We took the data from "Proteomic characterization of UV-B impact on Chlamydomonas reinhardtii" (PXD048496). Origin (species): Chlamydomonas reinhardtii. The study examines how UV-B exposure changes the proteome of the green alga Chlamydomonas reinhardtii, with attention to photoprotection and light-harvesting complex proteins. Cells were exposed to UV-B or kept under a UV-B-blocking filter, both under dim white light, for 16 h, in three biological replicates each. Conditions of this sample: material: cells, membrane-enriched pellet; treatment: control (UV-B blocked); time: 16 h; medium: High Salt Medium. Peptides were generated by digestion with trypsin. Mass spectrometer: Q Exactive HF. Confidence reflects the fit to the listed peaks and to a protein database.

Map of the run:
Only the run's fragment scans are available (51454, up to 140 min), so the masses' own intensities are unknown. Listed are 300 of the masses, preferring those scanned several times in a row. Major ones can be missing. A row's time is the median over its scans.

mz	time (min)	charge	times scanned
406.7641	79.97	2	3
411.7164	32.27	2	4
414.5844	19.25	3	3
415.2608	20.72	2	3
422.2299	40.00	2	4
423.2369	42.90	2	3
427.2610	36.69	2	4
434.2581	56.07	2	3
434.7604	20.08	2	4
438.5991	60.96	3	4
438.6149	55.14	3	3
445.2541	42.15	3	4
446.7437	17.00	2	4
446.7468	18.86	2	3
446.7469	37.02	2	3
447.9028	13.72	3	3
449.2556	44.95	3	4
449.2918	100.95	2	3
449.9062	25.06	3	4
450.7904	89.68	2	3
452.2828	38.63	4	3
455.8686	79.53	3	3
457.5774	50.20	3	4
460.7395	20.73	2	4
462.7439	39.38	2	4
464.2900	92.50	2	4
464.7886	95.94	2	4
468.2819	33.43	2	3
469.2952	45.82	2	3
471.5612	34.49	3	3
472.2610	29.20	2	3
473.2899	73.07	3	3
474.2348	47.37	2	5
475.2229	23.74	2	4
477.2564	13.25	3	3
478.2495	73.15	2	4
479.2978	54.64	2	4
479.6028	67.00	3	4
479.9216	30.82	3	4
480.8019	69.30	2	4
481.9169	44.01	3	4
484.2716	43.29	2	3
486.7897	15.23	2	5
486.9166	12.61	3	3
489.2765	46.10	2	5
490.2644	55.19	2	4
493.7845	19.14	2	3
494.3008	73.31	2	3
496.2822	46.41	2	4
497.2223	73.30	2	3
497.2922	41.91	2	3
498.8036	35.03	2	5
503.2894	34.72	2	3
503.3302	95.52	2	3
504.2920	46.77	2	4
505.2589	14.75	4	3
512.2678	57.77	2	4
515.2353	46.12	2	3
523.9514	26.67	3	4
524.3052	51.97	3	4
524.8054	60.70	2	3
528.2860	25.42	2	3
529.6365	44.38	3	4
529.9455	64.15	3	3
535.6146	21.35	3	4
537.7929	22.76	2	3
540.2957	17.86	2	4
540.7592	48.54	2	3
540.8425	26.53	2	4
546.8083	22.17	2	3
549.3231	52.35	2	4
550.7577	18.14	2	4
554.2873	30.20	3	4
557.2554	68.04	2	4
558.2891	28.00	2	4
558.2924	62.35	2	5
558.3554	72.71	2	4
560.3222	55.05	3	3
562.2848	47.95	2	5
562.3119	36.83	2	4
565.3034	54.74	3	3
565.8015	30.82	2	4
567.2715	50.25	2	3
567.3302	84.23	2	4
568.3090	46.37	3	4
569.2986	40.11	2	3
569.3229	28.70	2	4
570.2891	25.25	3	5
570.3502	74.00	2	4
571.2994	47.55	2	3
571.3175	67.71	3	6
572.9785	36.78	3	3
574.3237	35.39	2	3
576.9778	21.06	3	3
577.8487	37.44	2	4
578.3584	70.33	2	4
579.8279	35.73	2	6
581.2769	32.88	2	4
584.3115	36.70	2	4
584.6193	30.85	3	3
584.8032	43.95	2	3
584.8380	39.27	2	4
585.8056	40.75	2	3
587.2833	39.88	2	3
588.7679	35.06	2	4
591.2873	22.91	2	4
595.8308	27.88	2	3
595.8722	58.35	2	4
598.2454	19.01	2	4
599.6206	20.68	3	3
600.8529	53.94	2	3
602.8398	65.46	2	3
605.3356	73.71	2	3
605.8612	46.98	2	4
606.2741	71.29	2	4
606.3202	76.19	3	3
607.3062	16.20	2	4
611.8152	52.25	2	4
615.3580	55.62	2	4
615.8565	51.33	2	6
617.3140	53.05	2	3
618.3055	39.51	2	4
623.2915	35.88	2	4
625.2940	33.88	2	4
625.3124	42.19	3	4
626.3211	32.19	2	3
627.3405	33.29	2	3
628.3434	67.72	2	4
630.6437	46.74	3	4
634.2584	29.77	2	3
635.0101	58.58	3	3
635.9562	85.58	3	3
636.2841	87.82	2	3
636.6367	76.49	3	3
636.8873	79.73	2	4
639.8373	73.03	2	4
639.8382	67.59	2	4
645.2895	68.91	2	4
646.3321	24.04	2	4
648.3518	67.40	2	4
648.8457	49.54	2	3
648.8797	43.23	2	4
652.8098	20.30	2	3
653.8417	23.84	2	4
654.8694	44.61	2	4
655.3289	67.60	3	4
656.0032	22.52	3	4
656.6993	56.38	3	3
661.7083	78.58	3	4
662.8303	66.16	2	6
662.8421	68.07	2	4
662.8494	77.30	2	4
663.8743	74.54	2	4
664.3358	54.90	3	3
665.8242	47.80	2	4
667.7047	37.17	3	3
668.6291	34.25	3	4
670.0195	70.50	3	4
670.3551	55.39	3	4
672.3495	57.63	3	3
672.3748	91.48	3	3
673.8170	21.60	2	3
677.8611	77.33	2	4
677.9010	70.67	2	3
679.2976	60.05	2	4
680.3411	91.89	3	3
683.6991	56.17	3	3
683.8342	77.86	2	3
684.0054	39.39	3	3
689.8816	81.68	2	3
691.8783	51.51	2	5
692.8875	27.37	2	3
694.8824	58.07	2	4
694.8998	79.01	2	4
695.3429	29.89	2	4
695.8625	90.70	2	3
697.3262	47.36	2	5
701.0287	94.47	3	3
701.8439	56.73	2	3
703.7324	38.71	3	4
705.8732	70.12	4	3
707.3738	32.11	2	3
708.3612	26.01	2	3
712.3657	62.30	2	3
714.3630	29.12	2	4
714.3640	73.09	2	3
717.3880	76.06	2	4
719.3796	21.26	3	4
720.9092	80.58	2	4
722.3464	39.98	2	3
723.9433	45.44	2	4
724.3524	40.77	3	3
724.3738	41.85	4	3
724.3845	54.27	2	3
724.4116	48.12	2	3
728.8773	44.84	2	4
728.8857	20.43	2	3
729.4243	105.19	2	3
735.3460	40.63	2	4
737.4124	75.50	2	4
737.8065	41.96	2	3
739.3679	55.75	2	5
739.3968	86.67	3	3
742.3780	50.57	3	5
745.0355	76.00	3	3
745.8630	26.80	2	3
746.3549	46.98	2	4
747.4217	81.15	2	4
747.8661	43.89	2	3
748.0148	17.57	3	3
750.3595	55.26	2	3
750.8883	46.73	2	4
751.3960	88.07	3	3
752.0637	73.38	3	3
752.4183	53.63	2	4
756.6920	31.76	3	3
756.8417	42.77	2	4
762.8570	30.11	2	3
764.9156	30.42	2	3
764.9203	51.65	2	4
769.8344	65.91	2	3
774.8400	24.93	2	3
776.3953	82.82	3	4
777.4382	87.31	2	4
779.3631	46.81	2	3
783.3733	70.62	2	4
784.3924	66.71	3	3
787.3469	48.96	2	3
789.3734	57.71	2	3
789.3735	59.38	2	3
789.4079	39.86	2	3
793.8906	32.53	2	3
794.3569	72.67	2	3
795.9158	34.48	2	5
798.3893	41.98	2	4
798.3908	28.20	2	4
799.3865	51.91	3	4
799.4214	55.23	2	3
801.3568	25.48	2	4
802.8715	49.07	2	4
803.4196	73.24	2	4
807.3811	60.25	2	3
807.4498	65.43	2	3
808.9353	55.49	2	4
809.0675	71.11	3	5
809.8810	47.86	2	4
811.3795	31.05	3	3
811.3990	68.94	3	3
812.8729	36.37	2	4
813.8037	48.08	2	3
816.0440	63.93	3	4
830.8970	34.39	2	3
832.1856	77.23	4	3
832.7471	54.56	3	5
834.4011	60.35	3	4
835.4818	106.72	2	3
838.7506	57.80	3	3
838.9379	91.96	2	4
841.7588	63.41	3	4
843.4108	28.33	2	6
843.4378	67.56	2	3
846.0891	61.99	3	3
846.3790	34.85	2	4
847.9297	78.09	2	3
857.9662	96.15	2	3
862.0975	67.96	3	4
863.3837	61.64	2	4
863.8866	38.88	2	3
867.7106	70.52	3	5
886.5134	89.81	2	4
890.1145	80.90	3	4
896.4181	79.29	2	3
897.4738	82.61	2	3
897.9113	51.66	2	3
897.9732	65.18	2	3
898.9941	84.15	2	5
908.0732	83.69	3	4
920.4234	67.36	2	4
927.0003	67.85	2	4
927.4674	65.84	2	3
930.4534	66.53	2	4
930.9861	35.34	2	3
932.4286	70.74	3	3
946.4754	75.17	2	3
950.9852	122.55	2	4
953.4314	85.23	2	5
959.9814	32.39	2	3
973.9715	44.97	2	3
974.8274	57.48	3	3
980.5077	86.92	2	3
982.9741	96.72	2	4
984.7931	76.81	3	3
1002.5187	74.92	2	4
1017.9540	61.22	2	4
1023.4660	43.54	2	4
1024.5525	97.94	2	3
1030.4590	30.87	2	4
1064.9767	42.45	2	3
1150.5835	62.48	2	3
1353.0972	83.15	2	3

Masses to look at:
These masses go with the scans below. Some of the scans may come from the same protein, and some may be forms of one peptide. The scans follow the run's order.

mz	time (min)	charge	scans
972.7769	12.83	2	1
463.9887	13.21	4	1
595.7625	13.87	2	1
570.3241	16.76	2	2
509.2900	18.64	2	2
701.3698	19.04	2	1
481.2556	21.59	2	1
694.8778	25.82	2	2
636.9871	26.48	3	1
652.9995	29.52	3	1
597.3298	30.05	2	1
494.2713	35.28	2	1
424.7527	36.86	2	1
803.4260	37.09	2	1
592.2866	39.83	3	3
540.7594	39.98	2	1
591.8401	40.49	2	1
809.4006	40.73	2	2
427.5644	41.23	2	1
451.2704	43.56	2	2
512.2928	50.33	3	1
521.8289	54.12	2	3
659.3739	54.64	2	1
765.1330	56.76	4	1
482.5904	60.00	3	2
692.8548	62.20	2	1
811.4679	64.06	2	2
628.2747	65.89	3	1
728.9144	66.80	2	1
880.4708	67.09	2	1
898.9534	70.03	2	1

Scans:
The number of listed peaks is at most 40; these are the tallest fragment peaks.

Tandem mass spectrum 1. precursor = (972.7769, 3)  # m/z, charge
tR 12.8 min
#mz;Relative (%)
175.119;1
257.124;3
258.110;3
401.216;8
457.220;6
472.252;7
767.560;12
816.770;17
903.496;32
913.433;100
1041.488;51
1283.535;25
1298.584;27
Assignment: KTEEEGSDAQTAEQIQEQPQSEAPER as its M+1 isotope
Estimated confidence: possible, 60%
Close rivals: none of these, possible, 40%
Protein: Pyruvate kinase (CHLRE_03g144847v5, A0A2K3DV78), if the peptide is right
Peak assignments: 913.433 = y8; 1041.488 = y9; 1298.584 = y11; 401.216 = y3; 472.252 = y4; 457.220 = y8^2; 258.110 = int EQ; 175.119 = y1

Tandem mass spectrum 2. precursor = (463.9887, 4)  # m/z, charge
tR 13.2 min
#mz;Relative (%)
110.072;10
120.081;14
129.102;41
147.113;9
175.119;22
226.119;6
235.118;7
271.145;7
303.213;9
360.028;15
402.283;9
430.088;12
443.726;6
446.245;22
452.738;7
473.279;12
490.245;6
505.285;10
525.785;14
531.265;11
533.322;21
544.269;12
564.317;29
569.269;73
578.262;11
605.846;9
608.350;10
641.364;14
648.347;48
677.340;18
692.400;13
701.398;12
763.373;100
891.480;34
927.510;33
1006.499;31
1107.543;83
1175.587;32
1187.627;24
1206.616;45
Assignment: ERPADPHASEAKEFLR
Estimated confidence: probable, 90%
Close rivals: none in contention
Protein: Uncharacterized protein (CHLRE_11g477850v5, A0A2K3D8G2)
Peak assignments: 569.269 = b5; 564.317 = y4; 1187.627 = y10; 175.119 = y1; 120.081 = imm(F); 525.785 = y9^2; 692.400 = y5; 110.072 = imm(H)

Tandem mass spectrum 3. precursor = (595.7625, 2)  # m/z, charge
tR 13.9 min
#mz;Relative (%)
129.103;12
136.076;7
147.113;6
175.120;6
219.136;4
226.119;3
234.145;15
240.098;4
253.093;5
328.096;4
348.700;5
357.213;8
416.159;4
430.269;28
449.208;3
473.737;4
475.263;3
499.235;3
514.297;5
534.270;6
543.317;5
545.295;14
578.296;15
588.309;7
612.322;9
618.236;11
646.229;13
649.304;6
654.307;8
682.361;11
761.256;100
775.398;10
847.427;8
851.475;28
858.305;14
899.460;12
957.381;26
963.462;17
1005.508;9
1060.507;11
Assignment: C(+39.99)TTYHDPVSK
Estimated confidence: likely, 75%
Close rivals: none of these, unlikely, 25%
Protein: Protein ENHANCED DISEASE RESISTANCE 2 C-terminal domain-containing protein (CHLRE_17g745697v5, A0A2K3CS36), if the peptide is right
Peak assignments: 761.256 = b6; 430.269 = y4; 957.381 = b8; 234.145 = y2; 858.305 = b7; 545.295 = y5; 646.229 = b5; 129.103 = y1-18; 682.361 = y6; 618.236 = a5; 136.076 = imm(Y); 147.113 = y1; 253.093 = int HD; 328.096 = b3-18; 473.737 = y8^2; 416.159 = int YHD

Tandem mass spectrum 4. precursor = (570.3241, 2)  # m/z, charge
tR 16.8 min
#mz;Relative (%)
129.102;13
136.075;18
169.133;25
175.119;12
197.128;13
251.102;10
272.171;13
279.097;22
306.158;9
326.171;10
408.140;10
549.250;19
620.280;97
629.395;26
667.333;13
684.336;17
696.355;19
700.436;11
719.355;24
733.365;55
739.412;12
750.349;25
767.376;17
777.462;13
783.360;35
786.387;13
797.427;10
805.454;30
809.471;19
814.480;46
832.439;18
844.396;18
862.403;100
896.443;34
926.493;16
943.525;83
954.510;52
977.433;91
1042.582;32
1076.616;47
Assignment: PTGRRSAAAPR
Estimated confidence: likely, 75%
Close rivals: none of these, unlikely, 25%
Peak assignments: 1042.582 = y10; 272.171 = y2; 175.119 = y1; 797.427 = b8
Another precursor seems to contribute: YDEIANEMR/2 at m/z 570.75, with 279.097 = b2; 306.158 = y2; 408.140 = b3; 620.280 = y5; 733.365 = y6; 862.403 = y7; 977.433 = y8

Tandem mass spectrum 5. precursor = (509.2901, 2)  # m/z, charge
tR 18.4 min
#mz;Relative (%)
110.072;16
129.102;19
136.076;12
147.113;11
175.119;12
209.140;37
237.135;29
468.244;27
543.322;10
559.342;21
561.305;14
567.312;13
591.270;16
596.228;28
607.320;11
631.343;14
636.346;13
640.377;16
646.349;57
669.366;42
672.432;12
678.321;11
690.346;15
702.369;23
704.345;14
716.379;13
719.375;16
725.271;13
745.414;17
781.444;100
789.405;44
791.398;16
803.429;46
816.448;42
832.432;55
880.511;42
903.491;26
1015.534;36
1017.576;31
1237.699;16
Assignment: HVTLVSFSK
Estimated confidence: confident, 99%
Close rivals: none in contention
Protein: Pyruvate dehydrogenase E1 component subunit beta (CHLRE_16g677026v5, A8JBC6)
Peak assignments: 781.444 = y7; 880.511 = y8; 209.140 = a2; 1017.576 = precursor; 237.135 = b2; 468.244 = y4; 129.102 = y1-18; 110.072 = imm(H); 567.312 = y5; 147.113 = y1
Another precursor seems to contribute: HVDEDEKLALLDK/3 at m/z 508.93, with 559.342 = y5; 596.228 = b5; 672.432 = y6; 725.271 = b6

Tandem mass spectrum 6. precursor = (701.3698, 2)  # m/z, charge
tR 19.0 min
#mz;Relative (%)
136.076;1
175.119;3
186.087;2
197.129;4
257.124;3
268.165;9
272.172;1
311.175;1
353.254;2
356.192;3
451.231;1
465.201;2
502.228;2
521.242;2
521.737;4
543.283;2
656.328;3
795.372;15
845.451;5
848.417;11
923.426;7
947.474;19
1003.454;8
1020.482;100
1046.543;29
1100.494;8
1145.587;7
Assignment: GQAVVVTEVAEGSR
Estimated confidence: probable, 90%
Close rivals: none in contention
Protein: PDZ domain-containing protein (CHLRE_16g668600v5, A8JB36)
Peak assignments: 1046.543 = y10; 947.474 = y9; 848.417 = y8; 356.192 = b4; 175.119 = y1; 257.124 = b3; 186.087 = b2; 502.228 = y5-17

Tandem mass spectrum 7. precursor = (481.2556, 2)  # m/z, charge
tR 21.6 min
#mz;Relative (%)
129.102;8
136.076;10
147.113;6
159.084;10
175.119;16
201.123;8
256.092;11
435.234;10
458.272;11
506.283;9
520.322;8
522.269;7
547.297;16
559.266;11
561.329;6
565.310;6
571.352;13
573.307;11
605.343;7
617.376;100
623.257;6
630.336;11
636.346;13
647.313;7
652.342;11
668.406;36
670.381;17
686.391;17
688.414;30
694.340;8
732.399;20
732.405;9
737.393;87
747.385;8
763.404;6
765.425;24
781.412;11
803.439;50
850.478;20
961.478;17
Assignment: GTDAPFVVR
Estimated confidence: probable, 90%
Close rivals: none in contention
Protein: Protein ENHANCED DISEASE RESISTANCE 2 C-terminal domain-containing protein (CHLRE_17g745697v5, A0A2K3CS36)
Peak assignments: 617.376 = y5; 803.439 = y7; 688.414 = y6; 175.119 = y1; 256.092 = b3-18; 520.322 = y4

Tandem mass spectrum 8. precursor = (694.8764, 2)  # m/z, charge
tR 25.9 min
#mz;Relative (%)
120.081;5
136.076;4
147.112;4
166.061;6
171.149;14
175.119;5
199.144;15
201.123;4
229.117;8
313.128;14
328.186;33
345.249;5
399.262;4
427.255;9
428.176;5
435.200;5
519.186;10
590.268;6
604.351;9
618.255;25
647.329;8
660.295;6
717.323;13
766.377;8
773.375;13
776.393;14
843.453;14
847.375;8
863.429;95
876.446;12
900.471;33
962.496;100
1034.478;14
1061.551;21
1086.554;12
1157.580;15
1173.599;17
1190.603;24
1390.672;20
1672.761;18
Assignment: VVEVVSGDC(+57.02)VVVK
Estimated confidence: confident, 99%
Close rivals: none in contention
Protein: Uncharacterized protein (CHLRE_11g477850v5, A0A2K3D8G2)
Peak assignments: 962.496 = y9; 863.429 = y8; 328.186 = b3; 1190.603 = y11; 199.144 = b2; 776.393 = y7; 171.149 = a2; 427.255 = b4; 604.351 = y5; 229.117 = int VE; 345.249 = y3; 201.123 = int VE-28; 399.262 = a4; 147.112 = y1

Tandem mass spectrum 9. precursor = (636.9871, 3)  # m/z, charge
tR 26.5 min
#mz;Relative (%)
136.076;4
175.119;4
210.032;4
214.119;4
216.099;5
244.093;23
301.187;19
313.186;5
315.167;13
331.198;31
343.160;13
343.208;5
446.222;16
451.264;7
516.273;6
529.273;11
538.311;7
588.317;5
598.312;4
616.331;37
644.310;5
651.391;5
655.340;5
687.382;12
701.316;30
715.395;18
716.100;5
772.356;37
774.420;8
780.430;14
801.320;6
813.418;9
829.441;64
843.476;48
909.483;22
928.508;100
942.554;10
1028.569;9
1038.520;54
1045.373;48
Assignment: RGPVQLEEEVAGDADAPR
Estimated confidence: confident, 99%
Close rivals: none in contention
Protein: RanBP2-type domain-containing protein (CHLRE_01g034380v5, A0A2K3E711)
Peak assignments: 1038.520 = b9; 772.356 = y8; 701.316 = y7; 244.093 = int AGD; 909.483 = b8; 780.430 = b7; 343.160 = int VAGD; 529.273 = y5; 538.311 = b5; 343.208 = y3; 644.310 = y6; 651.391 = b6; 175.119 = y1

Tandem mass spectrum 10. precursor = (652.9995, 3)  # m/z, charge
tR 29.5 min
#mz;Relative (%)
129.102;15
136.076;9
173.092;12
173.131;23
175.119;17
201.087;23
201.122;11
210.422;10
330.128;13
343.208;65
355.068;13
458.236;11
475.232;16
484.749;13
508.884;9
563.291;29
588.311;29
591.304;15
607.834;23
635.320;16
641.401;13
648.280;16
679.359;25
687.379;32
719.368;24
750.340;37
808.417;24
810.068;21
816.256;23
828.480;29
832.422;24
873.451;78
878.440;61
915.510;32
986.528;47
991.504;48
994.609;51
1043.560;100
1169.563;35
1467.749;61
Assignment: AEEAAQGSGLGLWTKDPAR
Estimated confidence: confident, 99%
Close rivals: none in contention
Protein: Uncharacterized protein (CHLRE_11g477850v5, A0A2K3D8G2)
Peak assignments: 1043.560 = y9; 873.451 = y7; 343.208 = y3; 1467.749 = y14-18; 986.528 = y8; 687.379 = y6; 679.359 = y13^2; 201.087 = b2; 175.119 = y1; 330.128 = b3; 173.092 = a2; 458.236 = y4

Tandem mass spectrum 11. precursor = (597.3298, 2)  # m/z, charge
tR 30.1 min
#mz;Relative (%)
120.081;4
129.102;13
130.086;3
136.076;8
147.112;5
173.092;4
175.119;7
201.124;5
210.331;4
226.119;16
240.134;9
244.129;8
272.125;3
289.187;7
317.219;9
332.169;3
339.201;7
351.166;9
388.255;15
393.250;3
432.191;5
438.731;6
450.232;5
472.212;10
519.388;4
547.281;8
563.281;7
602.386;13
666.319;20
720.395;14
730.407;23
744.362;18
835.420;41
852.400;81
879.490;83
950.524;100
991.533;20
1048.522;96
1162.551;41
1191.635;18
Assignment: GSVAGGYTIAGLK
Estimated confidence: confident, 99%
Close rivals: none in contention
Protein: Protein ENHANCED DISEASE RESISTANCE 2 C-terminal domain-containing protein (CHLRE_17g745697v5, A0A2K3CS36)
Peak assignments: 950.524 = y10; 879.490 = y9; 226.119 = b3-18; 388.255 = y4; 129.102 = y1-18; 602.386 = y6; 317.219 = y3; 244.129 = b3; 136.076 = imm(Y); 147.112 = y1; 130.086 = y1-17

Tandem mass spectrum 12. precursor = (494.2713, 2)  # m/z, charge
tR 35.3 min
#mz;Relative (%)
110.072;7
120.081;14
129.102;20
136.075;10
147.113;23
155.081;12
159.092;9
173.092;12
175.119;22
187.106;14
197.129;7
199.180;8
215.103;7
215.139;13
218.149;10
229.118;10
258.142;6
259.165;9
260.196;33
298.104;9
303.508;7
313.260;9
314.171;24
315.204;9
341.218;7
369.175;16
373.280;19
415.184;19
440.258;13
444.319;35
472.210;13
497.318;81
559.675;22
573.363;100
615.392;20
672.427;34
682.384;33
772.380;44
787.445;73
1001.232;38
Assignment: EADVEALLK
Estimated confidence: confident, 99%
Close rivals: none in contention
Protein: Uncharacterized protein (CHLRE_04g221250v5, A0A2K3DU99)
Peak assignments: 573.363 = y5; 787.445 = y7; 444.319 = y4; 672.427 = y6; 260.196 = y2; 314.171 = int EAL; 147.113 = y1; 129.102 = y1-18; 415.184 = b4; 373.280 = y3; 187.106 = int DV-28; 173.092 = a2; 229.118 = int VE; 298.104 = b3-18; 215.103 = int DV

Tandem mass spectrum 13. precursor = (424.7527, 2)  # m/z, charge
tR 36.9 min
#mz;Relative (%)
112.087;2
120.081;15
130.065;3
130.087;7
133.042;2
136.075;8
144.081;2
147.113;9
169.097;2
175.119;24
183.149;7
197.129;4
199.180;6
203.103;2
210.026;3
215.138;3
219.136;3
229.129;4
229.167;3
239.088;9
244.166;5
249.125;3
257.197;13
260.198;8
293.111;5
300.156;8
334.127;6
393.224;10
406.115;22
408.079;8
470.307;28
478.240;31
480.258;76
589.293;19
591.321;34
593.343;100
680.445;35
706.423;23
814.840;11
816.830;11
Assignment: AALLSFAR
Estimated confidence: confident, 99%
Close rivals: none in contention
Protein: RanBP2-type domain-containing protein (CHLRE_01g034380v5, A0A2K3E711)
Peak assignments: 593.343 = y5; 480.258 = y4; 175.119 = y1; 706.423 = y6; 120.081 = imm(F); 393.224 = y3; 229.129 = y2-17; 112.087 = imm(R-17)

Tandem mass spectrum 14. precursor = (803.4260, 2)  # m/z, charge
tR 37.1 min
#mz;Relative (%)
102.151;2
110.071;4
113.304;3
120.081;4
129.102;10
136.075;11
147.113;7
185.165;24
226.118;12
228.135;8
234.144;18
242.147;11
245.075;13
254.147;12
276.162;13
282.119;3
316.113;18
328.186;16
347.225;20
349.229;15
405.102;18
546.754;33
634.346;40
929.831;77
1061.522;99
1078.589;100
Assignment: VLDEAGGYNVQIISK
Estimated confidence: probable, 90%
Close rivals: none in contention
Protein: Pyruvate kinase (CHLRE_03g144847v5, A0A2K3DV78)
Peak assignments: 1078.589 = y10; 185.165 = a2; 347.225 = y3; 234.144 = y2; 316.113 = int DEA; 328.186 = b3; 136.075 = imm(Y); 129.102 = y1-18; 147.113 = y1

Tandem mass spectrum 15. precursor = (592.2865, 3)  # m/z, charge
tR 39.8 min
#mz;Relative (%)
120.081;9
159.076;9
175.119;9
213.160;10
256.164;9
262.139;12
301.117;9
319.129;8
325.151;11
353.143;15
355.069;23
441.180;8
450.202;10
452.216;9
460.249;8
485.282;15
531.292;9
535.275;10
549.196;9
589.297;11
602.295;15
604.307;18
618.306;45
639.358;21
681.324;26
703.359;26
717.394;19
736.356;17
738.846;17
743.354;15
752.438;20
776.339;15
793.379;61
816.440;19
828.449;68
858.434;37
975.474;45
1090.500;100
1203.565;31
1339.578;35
Assignment: DALNSALDEELARDDK
Estimated confidence: probable, 90%
Close rivals: none in contention
Protein: Pyruvate dehydrogenase E1 component subunit beta (CHLRE_16g677026v5, A8JBC6)
Peak assignments: 1090.500 = y9; 975.474 = y8; 1203.565 = y10; 681.324 = y12^2; 717.394 = y6; 604.307 = y5; 602.295 = y10^2; 262.139 = y2; 159.076 = a2

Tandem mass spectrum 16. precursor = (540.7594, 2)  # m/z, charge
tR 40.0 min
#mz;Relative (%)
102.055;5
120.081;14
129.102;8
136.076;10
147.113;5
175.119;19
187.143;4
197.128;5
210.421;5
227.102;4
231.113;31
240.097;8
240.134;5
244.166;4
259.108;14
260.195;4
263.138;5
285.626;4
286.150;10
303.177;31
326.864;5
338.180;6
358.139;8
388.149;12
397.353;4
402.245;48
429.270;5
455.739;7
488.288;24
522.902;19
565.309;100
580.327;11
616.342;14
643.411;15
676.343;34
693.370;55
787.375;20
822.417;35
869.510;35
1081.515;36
Assignment: (-17.03)-QFEQYVQR
Estimated confidence: confident, 99%
Close rivals: none in contention
Protein: UBC core domain-containing protein (CHLRE_08g370850v5, A0A2K3DH96)
Peak assignments: 565.309 = y4; 693.370 = y5; 402.245 = y3; 822.417 = y6; 676.343 = y5-17; 303.177 = y2; 231.113 = a2; 175.119 = y1; 259.108 = b2; 120.081 = imm(F); 388.149 = b3; 286.150 = y2-17; 136.076 = imm(Y); 263.138 = int YV; 102.055 = imm(E)

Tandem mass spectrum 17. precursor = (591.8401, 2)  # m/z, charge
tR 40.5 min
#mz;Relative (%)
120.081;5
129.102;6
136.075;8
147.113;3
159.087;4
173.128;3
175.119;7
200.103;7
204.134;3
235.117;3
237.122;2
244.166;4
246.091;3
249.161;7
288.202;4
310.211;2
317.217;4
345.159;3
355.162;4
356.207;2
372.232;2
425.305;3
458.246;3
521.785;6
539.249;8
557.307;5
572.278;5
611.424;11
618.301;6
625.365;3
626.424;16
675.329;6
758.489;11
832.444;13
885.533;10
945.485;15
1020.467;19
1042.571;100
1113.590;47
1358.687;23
Assignment: (-17.03)-QSVGTTPVILGK
Estimated confidence: probable, 90%
Close rivals: none in contention
Protein: Protein ENHANCED DISEASE RESISTANCE 2 C-terminal domain-containing protein (CHLRE_17g745697v5, A0A2K3CS36)
Peak assignments: 626.424 = y6; 885.533 = y9; 539.249 = b6-18; 129.102 = y1-18; 317.217 = y3; 355.162 = b4; 147.113 = y1; 204.134 = y2

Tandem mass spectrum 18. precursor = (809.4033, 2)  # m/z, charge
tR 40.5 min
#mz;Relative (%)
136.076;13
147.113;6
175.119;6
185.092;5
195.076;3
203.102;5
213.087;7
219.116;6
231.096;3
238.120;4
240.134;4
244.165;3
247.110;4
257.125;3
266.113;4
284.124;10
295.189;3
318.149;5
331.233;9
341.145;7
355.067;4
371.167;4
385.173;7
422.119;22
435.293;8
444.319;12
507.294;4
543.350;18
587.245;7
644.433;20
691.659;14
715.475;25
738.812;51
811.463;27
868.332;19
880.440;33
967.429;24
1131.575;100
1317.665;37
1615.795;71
Assignment: ETAGQDDDAASLLLAK
Estimated confidence: probable, 90%
Close rivals: none in contention
Protein: Uncharacterized protein (CHLRE_11g477850v5, A0A2K3D8G2)
Peak assignments: 1131.575 = y11; 715.475 = y7; 644.433 = y6; 444.319 = y4; 284.124 = b3-18; 331.233 = y3; 341.145 = b4-18; 213.087 = b2-18; 147.113 = y1; 203.102 = a2; 257.125 = int AGQ; 231.096 = b2

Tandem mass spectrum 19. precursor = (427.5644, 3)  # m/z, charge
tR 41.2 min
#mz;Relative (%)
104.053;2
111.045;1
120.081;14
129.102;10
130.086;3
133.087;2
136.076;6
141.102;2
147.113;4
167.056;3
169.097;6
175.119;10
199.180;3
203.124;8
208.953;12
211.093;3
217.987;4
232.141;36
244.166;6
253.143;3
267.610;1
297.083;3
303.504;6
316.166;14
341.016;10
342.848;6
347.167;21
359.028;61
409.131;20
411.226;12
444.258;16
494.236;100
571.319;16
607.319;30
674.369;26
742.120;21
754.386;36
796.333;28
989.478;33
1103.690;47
Assignment: MVKPAFIFDGR
Estimated confidence: confident, 99%
Close rivals: none in contention
Protein: UDP-glucose 6-dehydrogenase (CHLRE_06g278185v5, A8J914)
Peak assignments: 494.236 = y4; 232.141 = y2; 754.386 = y6; 607.319 = y5; 674.369 = b6; 347.167 = y3; 444.258 = int KPAF; 120.081 = imm(F); 316.166 = int PAF; 175.119 = y1; 203.124 = a2; 169.097 = int PA; 104.053 = imm(M); 141.102 = int PA-28

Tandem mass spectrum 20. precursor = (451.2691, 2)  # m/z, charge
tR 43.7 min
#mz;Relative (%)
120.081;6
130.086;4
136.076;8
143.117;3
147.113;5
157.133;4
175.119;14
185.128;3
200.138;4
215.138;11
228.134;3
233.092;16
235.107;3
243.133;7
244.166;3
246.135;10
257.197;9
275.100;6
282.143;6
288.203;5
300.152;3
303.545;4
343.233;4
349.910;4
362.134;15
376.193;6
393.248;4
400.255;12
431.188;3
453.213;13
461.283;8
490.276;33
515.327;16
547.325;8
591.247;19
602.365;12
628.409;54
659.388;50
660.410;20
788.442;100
Assignment: IC(+57.02)LNILR
Estimated confidence: probable, 85%
Close rivals: none of these, unlikely, 15%
Protein: UBC core domain-containing protein (CHLRE_08g370850v5, A0A2K3DH96)
Peak assignments: 788.442 = y6; 628.409 = y5; 515.327 = y4; 175.119 = y1; 288.203 = y2

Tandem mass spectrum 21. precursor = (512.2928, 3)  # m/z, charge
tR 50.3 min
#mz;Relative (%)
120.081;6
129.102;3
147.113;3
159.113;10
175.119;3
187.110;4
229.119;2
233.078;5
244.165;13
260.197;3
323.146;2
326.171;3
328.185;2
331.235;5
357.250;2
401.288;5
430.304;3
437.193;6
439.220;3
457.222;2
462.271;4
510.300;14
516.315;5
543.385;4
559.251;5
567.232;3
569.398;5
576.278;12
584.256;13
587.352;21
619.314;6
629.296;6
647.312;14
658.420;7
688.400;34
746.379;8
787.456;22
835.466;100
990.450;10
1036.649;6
Assignment: KFSVFNNEVIIPK
Estimated confidence: probable, 90%
Close rivals: none in contention
Protein: Uncharacterized protein (CHLRE_02g107200v5, A0A2K3E2S0)
Peak assignments: 244.165 = y2; 120.081 = imm(F); 569.398 = y5; 462.271 = b4; 129.102 = y1-18; 147.113 = y1; 357.250 = y3
Another precursor seems to contribute: SVFTADLLR/2 at m/z 511.29, with 175.119 = y1; 401.288 = y3; 516.315 = y4; 587.352 = y5; 688.400 = y6; 835.466 = y7

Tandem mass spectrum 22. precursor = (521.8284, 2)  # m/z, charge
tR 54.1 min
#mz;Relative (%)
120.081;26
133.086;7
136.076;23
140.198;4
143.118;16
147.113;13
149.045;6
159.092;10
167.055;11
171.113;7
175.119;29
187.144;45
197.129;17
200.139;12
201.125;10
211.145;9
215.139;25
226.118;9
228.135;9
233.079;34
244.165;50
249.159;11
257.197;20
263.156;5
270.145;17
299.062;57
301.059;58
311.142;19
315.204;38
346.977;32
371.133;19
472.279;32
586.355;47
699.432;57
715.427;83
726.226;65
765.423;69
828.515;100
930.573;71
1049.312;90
Assignment: ITLSSLIAPK
Estimated confidence: confident, 99%
Close rivals: none in contention
Protein: Uncharacterized protein (CHLRE_11g477850v5, A0A2K3D8G2)
Peak assignments: 828.515 = y8; 715.427 = y7; 244.165 = y2; 187.144 = a2; 315.204 = y3; 215.139 = b2; 197.129 = b2-18; 147.113 = y1

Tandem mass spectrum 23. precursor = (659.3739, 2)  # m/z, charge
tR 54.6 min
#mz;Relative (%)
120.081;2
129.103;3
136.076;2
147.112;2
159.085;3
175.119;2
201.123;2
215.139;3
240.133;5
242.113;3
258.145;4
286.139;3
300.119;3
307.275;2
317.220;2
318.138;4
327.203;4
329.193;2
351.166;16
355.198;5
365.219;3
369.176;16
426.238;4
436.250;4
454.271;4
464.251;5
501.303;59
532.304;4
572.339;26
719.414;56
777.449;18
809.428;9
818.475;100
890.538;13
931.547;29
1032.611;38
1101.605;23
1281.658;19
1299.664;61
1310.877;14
Assignment: EGVTIVFAPSGIK
Estimated confidence: confident, 99%
Close rivals: none in contention
Protein: Uncharacterized protein (CHLRE_11g477850v5, A0A2K3D8G2)
Peak assignments: 818.475 = y8; 501.303 = y5; 719.414 = y7; 1032.611 = y10; 931.547 = y9; 572.339 = y6; 369.176 = b4-18; 355.198 = int PSGI; 258.145 = a3; 215.139 = int TI; 242.113 = int PSG; 286.139 = b3; 129.103 = y1-18; 201.123 = int VT; 120.081 = imm(F); 147.112 = y1; 317.220 = y3

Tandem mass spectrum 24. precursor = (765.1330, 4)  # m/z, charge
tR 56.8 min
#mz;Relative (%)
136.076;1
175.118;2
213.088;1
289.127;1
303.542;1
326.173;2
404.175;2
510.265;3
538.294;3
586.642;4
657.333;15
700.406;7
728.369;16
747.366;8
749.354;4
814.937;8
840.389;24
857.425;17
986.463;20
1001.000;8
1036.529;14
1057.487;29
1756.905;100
Assignment: TPARPQPAGN(+0.98)GRPAVVGEPFAEEAFAYTR
Estimated confidence: probable, 85%
Close rivals: none of these, unlikely, 15%
Protein: Uncharacterized protein (CHLRE_11g477850v5, A0A2K3D8G2)
Peak assignments: 1756.905 = b18; 1057.487 = y9; 840.389 = y7-17; 986.463 = y8; 857.425 = y7; 728.369 = y6; 657.333 = y5; 1036.529 = b21^2; 1001.000 = b20^2; 510.265 = y4; 175.118 = y1; 136.076 = imm(Y)

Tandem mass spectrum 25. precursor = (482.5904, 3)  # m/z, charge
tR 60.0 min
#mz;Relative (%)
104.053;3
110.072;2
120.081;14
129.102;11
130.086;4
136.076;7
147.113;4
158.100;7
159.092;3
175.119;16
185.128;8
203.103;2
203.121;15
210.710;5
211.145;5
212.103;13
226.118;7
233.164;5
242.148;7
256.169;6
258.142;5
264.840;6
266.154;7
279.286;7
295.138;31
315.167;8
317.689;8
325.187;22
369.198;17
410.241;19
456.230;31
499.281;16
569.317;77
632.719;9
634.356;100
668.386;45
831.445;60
Assignment: MVGVVEYVLSGHR
Estimated confidence: confident, 99%
Close rivals: none in contention
Protein: Uncharacterized protein (CHLRE_11g477850v5, A0A2K3D8G2)
Peak assignments: 569.317 = y5; 831.445 = y7; 668.386 = y6; 456.230 = y4; 369.198 = y3; 175.119 = y1; 203.121 = a2; 136.076 = imm(Y); 258.142 = int LSG; 104.053 = imm(M); 110.072 = imm(H)

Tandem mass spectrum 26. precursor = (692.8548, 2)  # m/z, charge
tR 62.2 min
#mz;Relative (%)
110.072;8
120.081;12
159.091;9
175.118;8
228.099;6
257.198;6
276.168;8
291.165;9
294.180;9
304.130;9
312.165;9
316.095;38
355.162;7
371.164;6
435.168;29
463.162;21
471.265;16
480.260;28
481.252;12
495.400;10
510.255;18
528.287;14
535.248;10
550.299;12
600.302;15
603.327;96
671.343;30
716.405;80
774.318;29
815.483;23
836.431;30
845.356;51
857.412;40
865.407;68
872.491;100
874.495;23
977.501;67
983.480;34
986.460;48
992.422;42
Assignment: VLWEWAEAAPGR
Estimated confidence: confident, 99%
Close rivals: none in contention
Protein: RanBP2-type domain-containing protein (CHLRE_01g034380v5, A0A2K3E711)
Peak assignments: 986.460 = y9; 857.412 = y8; 671.343 = y7; 471.265 = y5; 600.302 = y6; 528.287 = b4; 159.091 = imm(W); 312.165 = y3-17; 175.118 = y1

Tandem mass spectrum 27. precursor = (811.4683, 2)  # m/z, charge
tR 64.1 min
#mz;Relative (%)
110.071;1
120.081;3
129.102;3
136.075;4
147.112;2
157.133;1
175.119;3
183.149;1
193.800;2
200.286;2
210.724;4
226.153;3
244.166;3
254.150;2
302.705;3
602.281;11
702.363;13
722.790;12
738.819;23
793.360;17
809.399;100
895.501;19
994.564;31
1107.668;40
Assignment: KSAEVLVYPIFTVR
Estimated confidence: probable, 90%
Close rivals: none in contention
Protein: Cytochrome b559 subunit beta (psbF, Q08363)
Peak assignments: 1107.668 = y9; 994.564 = y8; 895.501 = y7; 136.075 = imm(Y); 175.119 = y1; 120.081 = imm(F)

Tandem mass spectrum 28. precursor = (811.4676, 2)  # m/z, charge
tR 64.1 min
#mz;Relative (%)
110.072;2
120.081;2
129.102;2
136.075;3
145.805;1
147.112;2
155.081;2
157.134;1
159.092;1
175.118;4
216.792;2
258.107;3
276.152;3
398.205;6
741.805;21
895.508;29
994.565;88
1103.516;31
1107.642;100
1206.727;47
Same precursor as scan 27 and at about the same time. Recurring here: scan 27's y1, y7 and y8.
Assignment: KSAEVLVYPIFTVR
Estimated confidence: probable, 90%
Close rivals: none in contention
Protein: Cytochrome b559 subunit beta (psbF, Q08363)
Peak assignments: 1107.642 = y9; 994.565 = y8; 1206.727 = y10; 895.508 = y7; 398.205 = b4-18; 175.118 = y1; 136.075 = imm(Y); 120.081 = imm(F)

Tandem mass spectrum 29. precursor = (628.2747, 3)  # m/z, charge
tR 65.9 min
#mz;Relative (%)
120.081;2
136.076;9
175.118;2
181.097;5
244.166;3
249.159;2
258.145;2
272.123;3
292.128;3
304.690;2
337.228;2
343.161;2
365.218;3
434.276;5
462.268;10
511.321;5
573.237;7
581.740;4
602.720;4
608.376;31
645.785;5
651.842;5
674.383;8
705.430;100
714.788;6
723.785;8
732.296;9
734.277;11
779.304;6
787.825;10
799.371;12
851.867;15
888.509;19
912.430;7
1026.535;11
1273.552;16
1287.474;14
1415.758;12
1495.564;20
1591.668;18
Assignment: unknown

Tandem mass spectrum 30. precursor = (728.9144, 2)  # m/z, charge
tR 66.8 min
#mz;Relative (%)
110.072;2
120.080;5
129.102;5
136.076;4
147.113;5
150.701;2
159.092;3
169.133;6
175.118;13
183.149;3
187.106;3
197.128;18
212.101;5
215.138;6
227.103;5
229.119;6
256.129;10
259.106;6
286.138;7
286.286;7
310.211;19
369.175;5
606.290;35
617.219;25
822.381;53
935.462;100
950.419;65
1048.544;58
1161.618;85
Assignment: VPVLLITDSMAAAR
Estimated confidence: probable, 90%
Close rivals: none in contention
Protein: Pyruvate kinase (CHLRE_03g144847v5, A0A2K3DV78)
Peak assignments: 935.462 = y9; 1161.618 = y11; 1048.544 = y10; 822.381 = y8; 310.211 = int PVL; 197.128 = b2; 175.118 = y1; 169.133 = a2; 215.138 = int IT

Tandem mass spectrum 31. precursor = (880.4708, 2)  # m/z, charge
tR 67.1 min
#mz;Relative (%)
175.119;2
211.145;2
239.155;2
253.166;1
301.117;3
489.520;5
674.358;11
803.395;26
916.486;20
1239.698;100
Assignment: STFANPLLLEGGSGALGR
Estimated confidence: probable, 90%
Close rivals: none in contention
Protein: RNA helicase (CHLRE_12g513701v5, A0A2K3D3N2)
Peak assignments: 1239.698 = y13; 803.395 = y9; 916.486 = y10; 674.358 = y8; 175.119 = y1; 211.145 = int PL

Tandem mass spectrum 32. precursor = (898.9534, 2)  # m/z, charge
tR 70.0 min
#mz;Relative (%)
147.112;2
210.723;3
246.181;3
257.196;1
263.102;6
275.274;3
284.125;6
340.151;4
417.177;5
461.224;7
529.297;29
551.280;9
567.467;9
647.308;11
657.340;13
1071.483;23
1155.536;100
Assignment: no confident match

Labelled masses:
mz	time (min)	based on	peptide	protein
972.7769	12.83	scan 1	KTEEEGSDAQTAEQIQEQPQSEAPER as its M+1 isotope (uncertain)	Pyruvate kinase (A0A2K3DV78), if the peptide is right
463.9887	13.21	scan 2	ERPADPHASEAKEFLR	Uncharacterized protein (A0A2K3D8G2)
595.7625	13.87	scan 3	C(+39.99)TTYHDPVSK (uncertain)	Protein ENHANCED DISEASE RESISTANCE 2 C-terminal domain-containing protein (A0A2K3CS36), if the peptide is right
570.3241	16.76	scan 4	PTGRRSAAAPR (uncertain)	-
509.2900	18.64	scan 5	HVTLVSFSK	Pyruvate dehydrogenase E1 component subunit beta (A8JBC6)
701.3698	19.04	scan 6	GQAVVVTEVAEGSR	PDZ domain-containing protein (A8JB36)
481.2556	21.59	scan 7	GTDAPFVVR	Protein ENHANCED DISEASE RESISTANCE 2 C-terminal domain-containing protein (A0A2K3CS36)
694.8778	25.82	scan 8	VVEVVSGDC(+57.02)VVVK	Uncharacterized protein (A0A2K3D8G2)
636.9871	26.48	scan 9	RGPVQLEEEVAGDADAPR	RanBP2-type domain-containing protein (A0A2K3E711)
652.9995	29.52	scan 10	AEEAAQGSGLGLWTKDPAR	Uncharacterized protein (A0A2K3D8G2)
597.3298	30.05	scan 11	GSVAGGYTIAGLK	Protein ENHANCED DISEASE RESISTANCE 2 C-terminal domain-containing protein (A0A2K3CS36)
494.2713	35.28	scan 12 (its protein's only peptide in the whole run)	EADVEALLK	Uncharacterized protein (A0A2K3DU99) (rests on one peptide)
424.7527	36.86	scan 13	AALLSFAR	RanBP2-type domain-containing protein (A0A2K3E711)
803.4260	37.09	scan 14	VLDEAGGYNVQIISK	Pyruvate kinase (A0A2K3DV78)
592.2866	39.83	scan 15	DALNSALDEELARDDK	Pyruvate dehydrogenase E1 component subunit beta (A8JBC6)
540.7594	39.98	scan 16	(-17.03)-QFEQYVQR	UBC core domain-containing protein (A0A2K3DH96)
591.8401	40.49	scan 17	(-17.03)-QSVGTTPVILGK	Protein ENHANCED DISEASE RESISTANCE 2 C-terminal domain-containing protein (A0A2K3CS36)
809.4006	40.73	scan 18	ETAGQDDDAASLLLAK	Uncharacterized protein (A0A2K3D8G2)
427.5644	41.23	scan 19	MVKPAFIFDGR	UDP-glucose 6-dehydrogenase (A8J914)
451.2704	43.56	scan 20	IC(+57.02)LNILR	UBC core domain-containing protein (A0A2K3DH96)
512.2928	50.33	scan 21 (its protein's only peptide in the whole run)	KFSVFNNEVIIPK	Uncharacterized protein (A0A2K3E2S0) (rests on one peptide)
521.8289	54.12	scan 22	ITLSSLIAPK	Uncharacterized protein (A0A2K3D8G2)
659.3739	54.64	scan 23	EGVTIVFAPSGIK	Uncharacterized protein (A0A2K3D8G2)
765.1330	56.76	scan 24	TPARPQPAGN(+0.98)GRPAVVGEPFAEEAFAYTR	Uncharacterized protein (A0A2K3D8G2)
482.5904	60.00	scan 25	MVGVVEYVLSGHR	Uncharacterized protein (A0A2K3D8G2)
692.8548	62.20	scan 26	VLWEWAEAAPGR	RanBP2-type domain-containing protein (A0A2K3E711)
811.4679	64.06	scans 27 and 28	KSAEVLVYPIFTVR	psbF
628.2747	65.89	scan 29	not assigned	-
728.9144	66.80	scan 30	VPVLLITDSMAAAR	Pyruvate kinase (A0A2K3DV78)
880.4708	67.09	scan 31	STFANPLLLEGGSGALGR	RNA helicase (A0A2K3D3N2)
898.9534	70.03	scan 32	not assigned	-

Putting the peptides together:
- Scans 2, 8, 10, 18, 22, 23, 24 and 25: 8 peptides of Uncharacterized protein (CHLRE_11g477850v5, A0A2K3D8G2). These scans cover residues 36-45, 131-149, 156-171, 404-416, 440-455, 584-596 and 604-645 of its 1060 residues.
- Scans 5 and 15: 2 peptides of Pyruvate dehydrogenase E1 component subunit beta (CHLRE_16g677026v5, A8JBC6). These scans cover residues 34-49 and 233-241 of its 353 residues.
- Scans 7, 11 and 17: 3 peptides of Protein ENHANCED DISEASE RESISTANCE 2 C-terminal domain-containing protein (CHLRE_17g745697v5, A0A2K3CS36). These scans cover residues 441-453, 669-677 and 820-831 of its 925 residues. Scan 3 may belong here too.
- Scans 9, 13 and 26: 3 peptides of RanBP2-type domain-containing protein (CHLRE_01g034380v5, A0A2K3E711). These scans cover residues 122-129, 196-207 and 408-425 of its 712 residues.
- Scans 14 and 30: 2 peptides of Pyruvate kinase (CHLRE_03g144847v5, A0A2K3DV78). These scans cover residues 1710-1723 and 2188-2202 of its 2523 residues. Scan 1 may belong here too.
- Scans 16 and 20: 2 peptides of UBC core domain-containing protein (CHLRE_08g370850v5, A0A2K3DH96). These scans cover residues 111-117 and 160-167 of its 187 residues.